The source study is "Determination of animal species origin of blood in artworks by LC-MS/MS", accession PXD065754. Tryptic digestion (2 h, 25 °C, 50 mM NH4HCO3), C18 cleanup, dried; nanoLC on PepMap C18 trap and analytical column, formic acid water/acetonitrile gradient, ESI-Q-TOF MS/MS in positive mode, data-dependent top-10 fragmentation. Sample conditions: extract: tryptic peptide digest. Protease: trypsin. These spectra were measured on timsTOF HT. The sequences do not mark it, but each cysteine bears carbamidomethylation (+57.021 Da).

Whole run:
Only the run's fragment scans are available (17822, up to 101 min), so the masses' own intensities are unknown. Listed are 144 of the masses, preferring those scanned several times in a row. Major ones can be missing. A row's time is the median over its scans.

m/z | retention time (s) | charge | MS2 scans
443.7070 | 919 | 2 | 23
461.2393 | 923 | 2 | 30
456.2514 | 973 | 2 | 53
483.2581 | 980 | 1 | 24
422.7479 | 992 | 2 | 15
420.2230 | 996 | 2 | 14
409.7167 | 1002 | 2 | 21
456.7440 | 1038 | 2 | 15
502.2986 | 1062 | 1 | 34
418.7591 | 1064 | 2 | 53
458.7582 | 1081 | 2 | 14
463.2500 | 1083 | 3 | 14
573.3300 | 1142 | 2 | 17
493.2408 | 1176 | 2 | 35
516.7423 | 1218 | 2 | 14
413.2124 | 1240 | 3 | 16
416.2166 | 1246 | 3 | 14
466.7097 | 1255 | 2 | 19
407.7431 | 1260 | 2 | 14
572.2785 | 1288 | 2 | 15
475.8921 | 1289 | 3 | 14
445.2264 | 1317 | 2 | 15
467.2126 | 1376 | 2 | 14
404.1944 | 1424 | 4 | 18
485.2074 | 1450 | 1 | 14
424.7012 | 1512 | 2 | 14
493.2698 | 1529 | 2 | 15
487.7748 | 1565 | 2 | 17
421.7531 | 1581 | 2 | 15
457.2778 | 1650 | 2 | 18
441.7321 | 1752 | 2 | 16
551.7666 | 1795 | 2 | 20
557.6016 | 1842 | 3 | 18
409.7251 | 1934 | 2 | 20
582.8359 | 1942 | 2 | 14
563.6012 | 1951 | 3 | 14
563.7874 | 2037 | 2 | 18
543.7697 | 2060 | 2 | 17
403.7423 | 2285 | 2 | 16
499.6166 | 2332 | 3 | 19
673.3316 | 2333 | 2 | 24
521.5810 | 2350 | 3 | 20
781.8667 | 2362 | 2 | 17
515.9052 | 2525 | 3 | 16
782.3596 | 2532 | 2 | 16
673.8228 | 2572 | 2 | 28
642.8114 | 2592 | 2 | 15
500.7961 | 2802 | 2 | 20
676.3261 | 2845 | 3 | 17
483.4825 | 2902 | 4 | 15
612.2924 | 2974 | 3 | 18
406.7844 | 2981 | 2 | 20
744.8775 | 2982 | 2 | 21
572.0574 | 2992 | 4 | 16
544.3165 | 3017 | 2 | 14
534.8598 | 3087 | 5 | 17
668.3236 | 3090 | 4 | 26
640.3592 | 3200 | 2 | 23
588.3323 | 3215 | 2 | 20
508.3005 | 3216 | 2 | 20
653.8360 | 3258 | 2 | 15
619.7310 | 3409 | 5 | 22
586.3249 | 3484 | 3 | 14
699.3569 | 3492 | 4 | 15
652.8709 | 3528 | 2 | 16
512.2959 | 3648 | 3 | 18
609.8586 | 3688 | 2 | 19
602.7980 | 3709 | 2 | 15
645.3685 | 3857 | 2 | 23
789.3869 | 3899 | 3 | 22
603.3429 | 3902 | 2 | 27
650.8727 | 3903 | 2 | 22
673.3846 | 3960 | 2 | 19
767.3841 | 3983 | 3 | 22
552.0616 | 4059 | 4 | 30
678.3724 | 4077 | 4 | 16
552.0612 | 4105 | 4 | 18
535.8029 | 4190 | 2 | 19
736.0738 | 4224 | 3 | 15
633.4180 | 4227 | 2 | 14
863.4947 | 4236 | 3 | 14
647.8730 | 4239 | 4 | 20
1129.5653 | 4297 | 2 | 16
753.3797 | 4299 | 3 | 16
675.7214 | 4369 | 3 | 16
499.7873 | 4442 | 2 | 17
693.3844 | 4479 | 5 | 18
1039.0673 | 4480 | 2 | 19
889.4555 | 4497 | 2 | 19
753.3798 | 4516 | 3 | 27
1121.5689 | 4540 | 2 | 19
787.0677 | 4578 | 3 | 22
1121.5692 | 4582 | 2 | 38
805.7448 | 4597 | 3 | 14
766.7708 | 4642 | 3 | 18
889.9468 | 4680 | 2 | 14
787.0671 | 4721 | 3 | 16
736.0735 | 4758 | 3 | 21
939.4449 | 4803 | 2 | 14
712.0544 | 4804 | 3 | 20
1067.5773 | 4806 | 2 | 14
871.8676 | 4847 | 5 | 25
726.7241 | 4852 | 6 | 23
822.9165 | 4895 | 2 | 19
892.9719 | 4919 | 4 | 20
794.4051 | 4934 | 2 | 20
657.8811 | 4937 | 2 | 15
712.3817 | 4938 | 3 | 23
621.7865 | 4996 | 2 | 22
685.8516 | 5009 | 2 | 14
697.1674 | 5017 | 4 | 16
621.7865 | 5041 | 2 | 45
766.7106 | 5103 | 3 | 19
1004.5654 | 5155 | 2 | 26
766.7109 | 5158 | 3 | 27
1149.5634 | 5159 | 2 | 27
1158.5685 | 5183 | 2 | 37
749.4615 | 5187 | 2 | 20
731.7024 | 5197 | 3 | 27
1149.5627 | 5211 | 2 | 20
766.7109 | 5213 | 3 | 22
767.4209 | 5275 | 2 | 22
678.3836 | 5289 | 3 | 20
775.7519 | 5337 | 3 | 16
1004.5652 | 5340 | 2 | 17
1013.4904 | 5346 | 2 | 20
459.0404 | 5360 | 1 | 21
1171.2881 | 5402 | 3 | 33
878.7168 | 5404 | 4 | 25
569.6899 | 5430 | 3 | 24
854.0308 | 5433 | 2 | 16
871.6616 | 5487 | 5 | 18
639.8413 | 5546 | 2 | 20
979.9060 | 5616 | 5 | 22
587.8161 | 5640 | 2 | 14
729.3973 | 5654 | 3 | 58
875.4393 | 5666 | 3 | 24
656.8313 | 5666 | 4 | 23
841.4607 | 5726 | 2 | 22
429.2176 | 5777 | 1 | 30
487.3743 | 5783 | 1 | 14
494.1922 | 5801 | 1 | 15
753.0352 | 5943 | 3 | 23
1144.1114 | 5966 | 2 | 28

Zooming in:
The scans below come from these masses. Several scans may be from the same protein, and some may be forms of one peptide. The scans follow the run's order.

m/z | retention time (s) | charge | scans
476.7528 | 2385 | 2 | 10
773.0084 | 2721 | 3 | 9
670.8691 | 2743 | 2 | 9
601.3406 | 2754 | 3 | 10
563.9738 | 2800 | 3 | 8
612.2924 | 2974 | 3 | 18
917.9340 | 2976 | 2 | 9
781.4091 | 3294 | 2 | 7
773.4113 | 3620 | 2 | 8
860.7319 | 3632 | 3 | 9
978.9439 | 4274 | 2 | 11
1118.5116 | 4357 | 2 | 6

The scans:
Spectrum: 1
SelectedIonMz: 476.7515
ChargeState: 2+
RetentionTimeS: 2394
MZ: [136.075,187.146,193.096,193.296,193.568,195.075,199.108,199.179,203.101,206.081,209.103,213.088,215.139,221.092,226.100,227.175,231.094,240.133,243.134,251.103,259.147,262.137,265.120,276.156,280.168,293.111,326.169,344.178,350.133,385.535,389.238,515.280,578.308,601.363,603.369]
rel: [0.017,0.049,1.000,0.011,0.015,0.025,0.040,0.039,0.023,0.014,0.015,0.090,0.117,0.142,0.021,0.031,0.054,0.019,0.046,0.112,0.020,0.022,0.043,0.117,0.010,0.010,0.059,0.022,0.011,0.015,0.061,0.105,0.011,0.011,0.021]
Sequences that fit: {"GYETLLEK": 0.95}
Protein: Albumin (LOC106041911, A0A8B9E9I6)
Interpreted peaks: 136.08 -> Imm-Y, 193.10 -> a2, 199.18 -> int LL-28, 215.14 -> int TL, 221.09 -> b2, 227.18 -> int LL, 243.13 -> int LE, 265.12 -> int YE-28, 276.16 -> y2, 293.11 -> int YE, 326.17 -> int ETL-18, 344.18 -> int ETL, 350.13 -> b3, 389.24 -> y3, 603.37 -> y5

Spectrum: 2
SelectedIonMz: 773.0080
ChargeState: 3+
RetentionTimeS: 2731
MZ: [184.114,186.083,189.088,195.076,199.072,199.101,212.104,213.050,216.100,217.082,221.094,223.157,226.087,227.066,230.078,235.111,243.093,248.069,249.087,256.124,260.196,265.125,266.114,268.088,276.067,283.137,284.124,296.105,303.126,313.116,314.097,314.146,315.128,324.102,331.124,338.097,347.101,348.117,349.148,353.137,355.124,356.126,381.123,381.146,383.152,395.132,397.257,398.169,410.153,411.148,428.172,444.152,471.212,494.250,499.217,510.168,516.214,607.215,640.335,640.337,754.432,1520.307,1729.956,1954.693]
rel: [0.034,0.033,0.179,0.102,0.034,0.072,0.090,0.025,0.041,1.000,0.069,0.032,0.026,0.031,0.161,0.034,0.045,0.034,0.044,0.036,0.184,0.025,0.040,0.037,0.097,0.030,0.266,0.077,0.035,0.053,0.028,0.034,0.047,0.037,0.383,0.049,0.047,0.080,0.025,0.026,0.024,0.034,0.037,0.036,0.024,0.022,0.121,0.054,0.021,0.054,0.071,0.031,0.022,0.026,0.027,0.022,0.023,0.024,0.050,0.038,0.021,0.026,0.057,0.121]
Sequences that fit: {"TDNPADCYANAQDQLNEHIK": 0.90}
Protein: Albumin (LOC106041911, A0A8B9E9I6)
Interpreted peaks: 189.09 -> a2, 199.07 -> b2-18, 212.10 -> int NP, 217.08 -> b2, 230.08 -> int DN, 260.20 -> y2, 283.14 -> int NPA, 284.12 -> int PAD, 296.11 -> int CY-28, 303.13 -> a3, 313.12 -> b3-18, 314.10 -> b3-17, 314.15 -> int NAQ, 315.13 -> int AQD, 324.10 -> int CY, 331.12 -> b3, 347.10 -> int ADC, 349.15 -> int YAN, 397.26 -> y3, 398.17 -> int DNPA, 411.15 -> b4-17, 428.17 -> b4, 444.15 -> int PADC, 499.22 -> b5, 607.22 -> int PADCY, 640.34 -> y5

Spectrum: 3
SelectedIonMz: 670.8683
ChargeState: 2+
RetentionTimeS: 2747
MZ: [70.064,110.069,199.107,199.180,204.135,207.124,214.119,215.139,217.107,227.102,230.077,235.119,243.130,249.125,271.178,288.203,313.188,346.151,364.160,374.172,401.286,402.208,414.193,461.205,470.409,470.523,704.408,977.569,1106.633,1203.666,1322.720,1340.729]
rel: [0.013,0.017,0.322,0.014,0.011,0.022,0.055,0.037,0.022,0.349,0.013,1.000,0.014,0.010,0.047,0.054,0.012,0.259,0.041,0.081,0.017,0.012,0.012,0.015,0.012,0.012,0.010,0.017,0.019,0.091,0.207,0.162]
Sequences that fit: {"HPEFSTQLILR": 0.99}
Protein: Albumin (LOC106041911, A0A8B9E9I6)
Interpreted peaks: 70.06 -> Imm-P, 110.07 -> Imm-H, 199.11 -> int PE-28, 207.12 -> a2, 217.11 -> b2-18, 227.10 -> int PE, 235.12 -> b2, 271.18 -> y2-17, 288.20 -> y2, 346.15 -> b3-18, 364.16 -> b3, 374.17 -> int PEF, 401.29 -> y3, 414.19 -> b7^2+, 461.21 -> int PEFS, 977.57 -> y8, 1106.63 -> y9, 1203.67 -> y10, 1340.73 -> parent

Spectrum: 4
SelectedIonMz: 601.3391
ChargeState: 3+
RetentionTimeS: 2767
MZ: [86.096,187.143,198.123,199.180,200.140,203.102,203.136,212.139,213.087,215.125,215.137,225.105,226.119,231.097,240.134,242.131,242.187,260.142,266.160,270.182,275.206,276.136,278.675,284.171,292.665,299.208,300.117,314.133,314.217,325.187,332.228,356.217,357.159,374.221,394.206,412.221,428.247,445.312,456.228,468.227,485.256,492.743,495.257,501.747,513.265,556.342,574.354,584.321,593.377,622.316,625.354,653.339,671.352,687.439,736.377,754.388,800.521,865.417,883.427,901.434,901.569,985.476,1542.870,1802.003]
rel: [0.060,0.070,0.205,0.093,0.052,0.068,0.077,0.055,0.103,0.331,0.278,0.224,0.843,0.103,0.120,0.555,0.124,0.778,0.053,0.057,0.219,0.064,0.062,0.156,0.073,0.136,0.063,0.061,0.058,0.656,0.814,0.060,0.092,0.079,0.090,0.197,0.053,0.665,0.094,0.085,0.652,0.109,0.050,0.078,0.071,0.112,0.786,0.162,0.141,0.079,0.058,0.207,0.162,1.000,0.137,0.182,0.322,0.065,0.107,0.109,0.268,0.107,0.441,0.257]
Sequences that fit: {"KMPQVSTETLLEIGKK": 0.99}
Protein: Albumin (LOC106041911, A0A8B9E9I6)
Interpreted peaks: 86.10 -> Imm-L/I, 187.14 -> int TL-28, 198.12 -> int PQ-28, 203.10 -> int TE-28, 213.09 -> int TE-18, 215.14 -> int TL, 226.12 -> int PQ, 231.10 -> int TE, 242.13 -> b2-18, 260.14 -> b2, 275.21 -> y2, 278.68 -> y5-18^2+, 292.67 -> b5^2+, 299.21 -> int IGK, 314.22 -> y3-18, 325.19 -> int PQV, 332.23 -> y3, 356.22 -> int LLE, 357.16 -> int MPQ, 412.22 -> int PQVS, 428.25 -> int EIGK, 445.31 -> y4, 456.23 -> int MPQV, 468.23 -> b4-17, 485.26 -> b4, 492.74 -> b9-18^2+, 501.75 -> b9^2+, 513.27 -> int PQVST, 556.34 -> y5-18, 574.35 -> y5, 584.32 -> b5, 653.34 -> b6-18, 671.35 -> b6, 687.44 -> y6, 754.39 -> b7-18, 800.52 -> y7, 883.43 -> b8-18, 901.43 -> b8, 901.57 -> y8, 1542.87 -> y14, 1802.00 -> parent

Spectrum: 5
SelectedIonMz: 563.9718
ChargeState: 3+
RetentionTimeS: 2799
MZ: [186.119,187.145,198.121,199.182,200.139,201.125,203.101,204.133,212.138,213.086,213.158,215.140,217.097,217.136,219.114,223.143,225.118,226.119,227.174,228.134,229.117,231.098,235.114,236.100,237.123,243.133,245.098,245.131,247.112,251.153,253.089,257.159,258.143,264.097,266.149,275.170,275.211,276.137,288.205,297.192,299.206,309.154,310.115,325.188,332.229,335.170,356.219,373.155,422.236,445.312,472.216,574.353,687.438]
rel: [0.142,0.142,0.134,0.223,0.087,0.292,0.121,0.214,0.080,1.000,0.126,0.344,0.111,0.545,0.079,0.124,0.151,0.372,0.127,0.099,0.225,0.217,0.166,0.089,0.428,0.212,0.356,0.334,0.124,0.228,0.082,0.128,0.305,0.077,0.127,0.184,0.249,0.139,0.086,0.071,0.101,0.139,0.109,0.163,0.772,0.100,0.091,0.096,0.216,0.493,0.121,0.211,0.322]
Relative to scan 4, the neutral mass is about 112.10 Da lighter. Recurring here: that scan's y2, y3, y4, y5 and y6. Moved by the same mass: scan 4's b4 to 373.16 (b3 here), b5 to 472.22 (b4 here).
Sequences that fit: {"M(+15.99)PQVSTETLLEIGKK": 0.65, "MP(+15.99)QVSTETLLEIGKK": 0.10}
Protein: Albumin (LOC106041911, A0A8B9E9I6), if the peptide is right
Interpreted peaks (best match): 217.10 -> a2, 245.10 -> b2, 275.21 -> y2, 299.21 -> int IGK, 309.15 -> b3-64, 325.19 -> int PQV, 332.23 -> y3, 356.22 -> int LLE, 373.16 -> b3, 445.31 -> y4, 472.22 -> b4, 574.35 -> y5, 687.44 -> y6

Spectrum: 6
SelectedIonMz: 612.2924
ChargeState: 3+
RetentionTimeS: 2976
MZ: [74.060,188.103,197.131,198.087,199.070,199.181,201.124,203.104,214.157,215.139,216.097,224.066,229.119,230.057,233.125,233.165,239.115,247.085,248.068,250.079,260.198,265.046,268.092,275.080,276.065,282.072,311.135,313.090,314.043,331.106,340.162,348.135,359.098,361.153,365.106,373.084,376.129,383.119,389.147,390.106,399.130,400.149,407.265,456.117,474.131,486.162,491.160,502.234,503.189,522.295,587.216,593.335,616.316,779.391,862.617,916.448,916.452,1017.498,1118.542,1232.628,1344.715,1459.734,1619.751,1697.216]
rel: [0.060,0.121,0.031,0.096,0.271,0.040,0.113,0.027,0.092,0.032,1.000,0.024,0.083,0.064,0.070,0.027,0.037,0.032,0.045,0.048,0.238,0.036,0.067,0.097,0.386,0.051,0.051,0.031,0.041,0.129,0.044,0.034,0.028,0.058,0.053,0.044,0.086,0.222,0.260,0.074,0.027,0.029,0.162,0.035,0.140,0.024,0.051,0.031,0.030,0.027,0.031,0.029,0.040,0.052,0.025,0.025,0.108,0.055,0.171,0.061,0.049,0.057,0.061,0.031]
Sequences that fit: {"TNCDLLTTHGEADFLK": 0.99}
Protein: Albumin (LOC106041911, A0A8B9E9I6)
Interpreted peaks: 74.06 -> y1^2+, 188.10 -> a2, 198.09 -> b2-18, 199.07 -> b2-17, 201.12 -> int DL-28, 203.10 -> int TT, 215.14 -> int LT, 216.10 -> b2, 229.12 -> int DL, 239.12 -> int TH, 247.09 -> int NC-28, 248.07 -> int CD-28, 260.20 -> y2, 275.08 -> int NC, 276.07 -> int CD, 340.16 -> int TTH, 348.14 -> a3, 359.10 -> b3-17, 376.13 -> b3, 389.15 -> int CDL, 390.11 -> int NCD, 407.27 -> y3, 474.13 -> b4-17, 491.16 -> b4, 502.23 -> int CDLL, 503.19 -> int NCDL, 522.30 -> y4, 587.22 -> b5-17, 593.34 -> y5, 616.32 -> y11^2+, 779.39 -> y7, 916.45 -> y8, 1017.50 -> y9, 1118.54 -> y10, 1344.72 -> y12, 1459.73 -> y13, 1619.75 -> y14

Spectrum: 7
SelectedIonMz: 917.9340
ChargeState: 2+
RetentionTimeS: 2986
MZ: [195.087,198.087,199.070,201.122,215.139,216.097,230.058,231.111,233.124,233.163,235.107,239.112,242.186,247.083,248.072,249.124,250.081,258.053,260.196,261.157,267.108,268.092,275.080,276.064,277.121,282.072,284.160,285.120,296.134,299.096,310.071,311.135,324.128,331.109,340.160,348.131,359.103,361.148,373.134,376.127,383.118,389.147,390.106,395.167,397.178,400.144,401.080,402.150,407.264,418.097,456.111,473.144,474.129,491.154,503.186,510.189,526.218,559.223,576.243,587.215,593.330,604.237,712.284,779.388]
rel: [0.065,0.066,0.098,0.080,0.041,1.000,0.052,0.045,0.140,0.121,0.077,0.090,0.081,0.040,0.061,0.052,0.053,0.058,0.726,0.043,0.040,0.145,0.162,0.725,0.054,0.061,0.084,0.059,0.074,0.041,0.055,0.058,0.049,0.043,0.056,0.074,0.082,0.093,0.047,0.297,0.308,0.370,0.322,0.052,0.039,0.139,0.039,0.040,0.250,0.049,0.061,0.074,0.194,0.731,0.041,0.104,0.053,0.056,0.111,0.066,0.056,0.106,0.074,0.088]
Same neutral mass as scan 6, in a different charge state and at about the same time. Shared peaks include that scan's b2, b3, b4, y2, y3, y5 and y7.
Sequences that fit: {"TNCDLLTTHGEADFLK": 0.99}
Protein: Albumin (LOC106041911, A0A8B9E9I6)
Interpreted peaks: 195.09 -> int HG, 198.09 -> b2-18, 199.07 -> b2-17, 215.14 -> int LT, 216.10 -> b2, 233.16 -> int FL-28, 239.11 -> int TH, 242.19 -> y2-18, 247.08 -> int NC-28, 260.20 -> y2, 261.16 -> int FL, 275.08 -> int NC, 276.06 -> int CD, 296.13 -> int THG, 324.13 -> int HGE, 340.16 -> int TTH, 348.13 -> a3, 359.10 -> b3-17, 373.13 -> int GEAD, 376.13 -> b3, 389.15 -> int CDL, 390.11 -> int NCD, 395.17 -> int HGEA, 397.18 -> int TTHG, 407.26 -> y3, 473.14 -> b4-18, 474.13 -> b4-17, 491.15 -> b4, 503.19 -> int NCDL, 576.24 -> a5, 587.22 -> b5-17, 593.33 -> y5, 604.24 -> b5, 779.39 -> y7

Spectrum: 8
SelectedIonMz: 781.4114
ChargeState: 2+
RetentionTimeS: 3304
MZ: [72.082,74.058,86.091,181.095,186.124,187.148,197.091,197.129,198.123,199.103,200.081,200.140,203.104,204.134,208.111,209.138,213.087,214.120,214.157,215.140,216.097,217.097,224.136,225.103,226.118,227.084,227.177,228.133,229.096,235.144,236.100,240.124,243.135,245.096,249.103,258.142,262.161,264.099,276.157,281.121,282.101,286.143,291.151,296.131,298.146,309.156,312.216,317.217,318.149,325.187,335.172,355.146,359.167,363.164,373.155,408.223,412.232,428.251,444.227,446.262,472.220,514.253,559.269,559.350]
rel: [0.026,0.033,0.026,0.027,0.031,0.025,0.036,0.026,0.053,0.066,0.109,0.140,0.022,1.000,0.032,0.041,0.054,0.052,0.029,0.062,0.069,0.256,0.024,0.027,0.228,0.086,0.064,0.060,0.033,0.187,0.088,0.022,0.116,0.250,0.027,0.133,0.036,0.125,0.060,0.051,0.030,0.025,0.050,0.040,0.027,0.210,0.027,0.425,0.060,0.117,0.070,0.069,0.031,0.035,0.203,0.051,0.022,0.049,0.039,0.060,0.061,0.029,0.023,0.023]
Sequences that fit: {"M(+15.99)PQVSTETLLEIGK": 0.99}
Protein: Albumin (LOC106041911, A0A8B9E9I6)
Interpreted peaks: 72.08 -> Imm-V, 181.10 -> b2-64, 186.12 -> y2-18, 197.13 -> int TL-18, 198.12 -> int PQ-28, 200.14 -> int QV-28, 204.13 -> y2, 215.14 -> int TL, 226.12 -> int PQ, 227.08 -> b2-18, 227.18 -> int LL, 228.13 -> int QV, 243.14 -> int LE, 245.10 -> b2, 309.16 -> b3-64, 317.22 -> y3, 325.19 -> int PQV, 355.15 -> b3-18, 373.16 -> b3, 408.22 -> b4-64, 428.25 -> y4-18, 444.23 -> a4, 446.26 -> y4, 472.22 -> b4, 559.35 -> y5

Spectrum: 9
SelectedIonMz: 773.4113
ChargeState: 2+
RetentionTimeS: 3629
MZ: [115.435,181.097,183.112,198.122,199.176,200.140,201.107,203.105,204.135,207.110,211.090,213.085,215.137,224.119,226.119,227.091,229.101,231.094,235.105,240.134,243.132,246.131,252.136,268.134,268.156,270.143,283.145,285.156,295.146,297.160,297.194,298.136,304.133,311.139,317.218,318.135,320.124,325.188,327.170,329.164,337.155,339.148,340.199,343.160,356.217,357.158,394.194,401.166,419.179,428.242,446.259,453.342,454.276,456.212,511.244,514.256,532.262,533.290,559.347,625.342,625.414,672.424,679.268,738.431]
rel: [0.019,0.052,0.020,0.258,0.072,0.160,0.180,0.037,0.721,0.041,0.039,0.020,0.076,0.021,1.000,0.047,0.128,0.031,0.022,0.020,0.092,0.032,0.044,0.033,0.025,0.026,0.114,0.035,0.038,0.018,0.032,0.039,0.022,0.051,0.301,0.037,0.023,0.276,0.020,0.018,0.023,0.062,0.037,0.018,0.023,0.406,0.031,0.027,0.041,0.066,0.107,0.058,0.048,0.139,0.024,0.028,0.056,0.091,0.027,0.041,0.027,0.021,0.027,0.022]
Relative to scan 8, this peptide measures about 16.00 Da lighter. Recurring here: that scan's y2, y3, y4 and y5. Shifted by that mass: that scan's b2 to 229.10, b3 to 357.16.
Sequences that fit: {"MPQVSTETLLEIGK": 0.99}
Protein: Albumin (LOC106041911, A0A8B9E9I6)
Interpreted peaks: 201.11 -> a2, 204.14 -> y2, 211.09 -> b2-18, 229.10 -> b2, 317.22 -> y3, 325.19 -> int PQV, 329.16 -> a3, 339.15 -> b3-18, 356.22 -> int LLE, 357.16 -> b3, 419.18 -> int STET, 428.24 -> y4-18, 446.26 -> y4, 559.35 -> y5, 672.42 -> y6

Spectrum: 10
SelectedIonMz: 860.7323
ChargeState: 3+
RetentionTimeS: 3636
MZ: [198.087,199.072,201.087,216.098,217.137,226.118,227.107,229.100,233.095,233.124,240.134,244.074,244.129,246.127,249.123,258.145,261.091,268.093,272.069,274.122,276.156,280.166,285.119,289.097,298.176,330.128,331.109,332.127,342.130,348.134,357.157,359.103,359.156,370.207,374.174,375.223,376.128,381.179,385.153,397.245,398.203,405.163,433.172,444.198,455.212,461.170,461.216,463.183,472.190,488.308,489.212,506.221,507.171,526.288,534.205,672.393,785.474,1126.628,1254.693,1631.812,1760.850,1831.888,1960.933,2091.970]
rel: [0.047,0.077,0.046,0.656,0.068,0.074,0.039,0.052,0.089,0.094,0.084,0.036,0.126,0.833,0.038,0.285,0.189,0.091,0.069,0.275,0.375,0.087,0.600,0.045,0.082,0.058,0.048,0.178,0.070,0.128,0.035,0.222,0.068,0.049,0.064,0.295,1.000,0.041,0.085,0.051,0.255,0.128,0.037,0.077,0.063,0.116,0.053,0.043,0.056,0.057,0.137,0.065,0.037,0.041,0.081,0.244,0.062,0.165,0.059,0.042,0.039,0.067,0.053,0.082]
Sequences that fit: {"SQCIMEAEFDDKPEDLPSLVEK": 0.99}
Protein: Albumin (LOC106041911, A0A8B9E9I6)
Interpreted peaks: 198.09 -> b2-18, 199.07 -> b2-17, 201.09 -> int EA, 216.10 -> b2, 233.10 -> int ME-28, 244.13 -> int DK, 246.13 -> int CI-28, 258.15 -> y2-18, 261.09 -> int ME, 274.12 -> int CI, 276.16 -> y2, 280.17 -> int LPS-18, 289.10 -> int QC, 298.18 -> int LPS, 330.13 -> int EAE, 332.13 -> int MEA, 342.13 -> int PED, 348.13 -> a3, 359.10 -> b3-17, 359.16 -> int DDK, 374.17 -> int IME, 375.22 -> y3, 376.13 -> b3, 397.25 -> int PSLV, 405.16 -> int CIM, 455.21 -> int PEDL, 461.17 -> int MEAE, 461.22 -> a4, 463.18 -> int AEFD, 472.19 -> b4-17, 488.31 -> y4, 489.21 -> b4, 506.22 -> int FDDK, 507.17 -> int EFDD, 526.29 -> int PSLVE, 534.21 -> int CIME, 672.39 -> y6, 785.47 -> y7, 1254.69 -> y11, 1631.81 -> y14, 1760.85 -> y15, 1831.89 -> y16, 1960.93 -> y17, 2091.97 -> y18

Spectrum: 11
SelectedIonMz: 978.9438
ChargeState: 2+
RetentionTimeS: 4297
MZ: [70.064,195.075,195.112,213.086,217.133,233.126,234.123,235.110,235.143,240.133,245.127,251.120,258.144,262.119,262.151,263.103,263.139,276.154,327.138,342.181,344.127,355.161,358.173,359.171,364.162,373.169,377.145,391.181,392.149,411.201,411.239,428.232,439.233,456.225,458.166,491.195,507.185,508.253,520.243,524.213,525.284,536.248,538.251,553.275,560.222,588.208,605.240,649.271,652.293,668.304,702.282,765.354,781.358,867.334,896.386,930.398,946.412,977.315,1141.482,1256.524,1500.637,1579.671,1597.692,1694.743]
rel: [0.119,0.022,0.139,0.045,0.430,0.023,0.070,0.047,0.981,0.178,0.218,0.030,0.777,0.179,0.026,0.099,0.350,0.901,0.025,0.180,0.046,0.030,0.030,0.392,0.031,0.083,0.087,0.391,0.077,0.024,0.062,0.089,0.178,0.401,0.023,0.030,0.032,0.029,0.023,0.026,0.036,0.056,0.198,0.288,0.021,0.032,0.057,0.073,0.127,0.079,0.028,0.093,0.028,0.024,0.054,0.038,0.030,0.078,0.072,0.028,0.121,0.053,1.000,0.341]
Sequences that fit: {"YVPPPFNPDMFNFDEK": 0.99}
Protein: Albumin (LOC106041911, A0A8B9E9I6)
Interpreted peaks: 70.06 -> Imm-P, 195.11 -> int PP, 213.09 -> int PD, 234.12 -> int FN-28, 235.14 -> a2, 245.13 -> b2-18, 258.14 -> y2-18, 262.12 -> int FN, 263.10 -> int FD, 263.14 -> b2, 276.15 -> y2, 342.18 -> b3-18, 344.13 -> int PDM, 359.17 -> int PFN, 373.17 -> y3-18, 377.15 -> int NFD, 391.18 -> y3, 439.23 -> b4-18, 456.23 -> int PPFN, 458.17 -> int NPDM, 491.20 -> int PDMF, 520.24 -> y4-18, 524.21 -> int FNFD, 538.25 -> y4, 553.28 -> int PPPFN, 605.24 -> int PDMFN, 652.29 -> y5, 668.30 -> int PPFNPD, 781.36 -> y6-18, 930.40 -> y7, 1256.52 -> y10, 1500.64 -> y12, 1579.67 -> y13-18, 1597.69 -> y13, 1694.74 -> y14

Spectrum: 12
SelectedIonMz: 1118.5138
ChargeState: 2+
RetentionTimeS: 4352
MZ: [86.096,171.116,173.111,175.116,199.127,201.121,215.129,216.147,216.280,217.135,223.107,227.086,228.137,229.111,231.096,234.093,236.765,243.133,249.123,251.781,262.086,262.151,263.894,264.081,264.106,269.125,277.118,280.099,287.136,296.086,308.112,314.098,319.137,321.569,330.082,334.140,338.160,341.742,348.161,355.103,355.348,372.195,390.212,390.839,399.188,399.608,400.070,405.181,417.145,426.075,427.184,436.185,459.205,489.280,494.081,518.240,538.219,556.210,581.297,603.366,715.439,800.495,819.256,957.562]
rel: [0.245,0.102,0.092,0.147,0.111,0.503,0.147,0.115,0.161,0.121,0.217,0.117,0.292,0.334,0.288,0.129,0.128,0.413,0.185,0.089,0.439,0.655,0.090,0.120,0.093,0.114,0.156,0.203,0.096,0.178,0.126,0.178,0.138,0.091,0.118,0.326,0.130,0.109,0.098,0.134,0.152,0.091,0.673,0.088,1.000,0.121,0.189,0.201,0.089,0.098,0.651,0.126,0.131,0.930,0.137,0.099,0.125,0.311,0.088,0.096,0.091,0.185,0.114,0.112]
Sequences that fit: {"(-17.03)-QSDIETCFGEEGANLIVQSR": 0.90}
Protein: Albumin (LOC106041911, A0A8B9E9I6)
Interpreted peaks: 86.10 -> Imm-L/I, 175.12 -> y1, 262.15 -> y2, 296.09 -> b3-18, 314.10 -> b3, 334.14 -> int FGE, 372.20 -> y3-18, 390.21 -> y3, 399.19 -> a4, 427.18 -> b4, 489.28 -> y4, 538.22 -> b5-18, 715.44 -> y6, 957.56 -> y9

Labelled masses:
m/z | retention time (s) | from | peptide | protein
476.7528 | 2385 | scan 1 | GYETLLEK | Albumin (A0A8B9E9I6)
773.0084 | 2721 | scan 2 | TDNPADCYANAQDQLNEHIK | Albumin (A0A8B9E9I6)
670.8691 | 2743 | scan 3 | HPEFSTQLILR | Albumin (A0A8B9E9I6)
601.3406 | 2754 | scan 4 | KMPQVSTETLLEIGKK | Albumin (A0A8B9E9I6)
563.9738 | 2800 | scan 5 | M(+15.99)PQVSTETLLEIGKK (uncertain) | Albumin (A0A8B9E9I6), if the peptide is right
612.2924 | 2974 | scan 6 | TNCDLLTTHGEADFLK | Albumin (A0A8B9E9I6)
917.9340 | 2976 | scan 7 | TNCDLLTTHGEADFLK | Albumin (A0A8B9E9I6)
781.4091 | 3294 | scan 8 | M(+15.99)PQVSTETLLEIGK | Albumin (A0A8B9E9I6)
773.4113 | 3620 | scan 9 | MPQVSTETLLEIGK | Albumin (A0A8B9E9I6)
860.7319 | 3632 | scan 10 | SQCIMEAEFDDKPEDLPSLVEK | Albumin (A0A8B9E9I6)
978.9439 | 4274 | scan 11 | YVPPPFNPDMFNFDEK | Albumin (A0A8B9E9I6)
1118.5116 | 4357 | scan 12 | (-17.03)-QSDIETCFGEEGANLIVQSR | Albumin (A0A8B9E9I6)

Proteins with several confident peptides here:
- Scans 1, 2, 3, 4, 6, 7, 8, 9, 10, 11 and 12: 9 peptides of Albumin (LOC106041911, A0A8B9E9I6). These scans cover residues 315-336, 366-376, 380-387, 391-410, 418-433, 442-457, 525-540 and 589-608 of its 615 residues. Scan 5 may belong here too.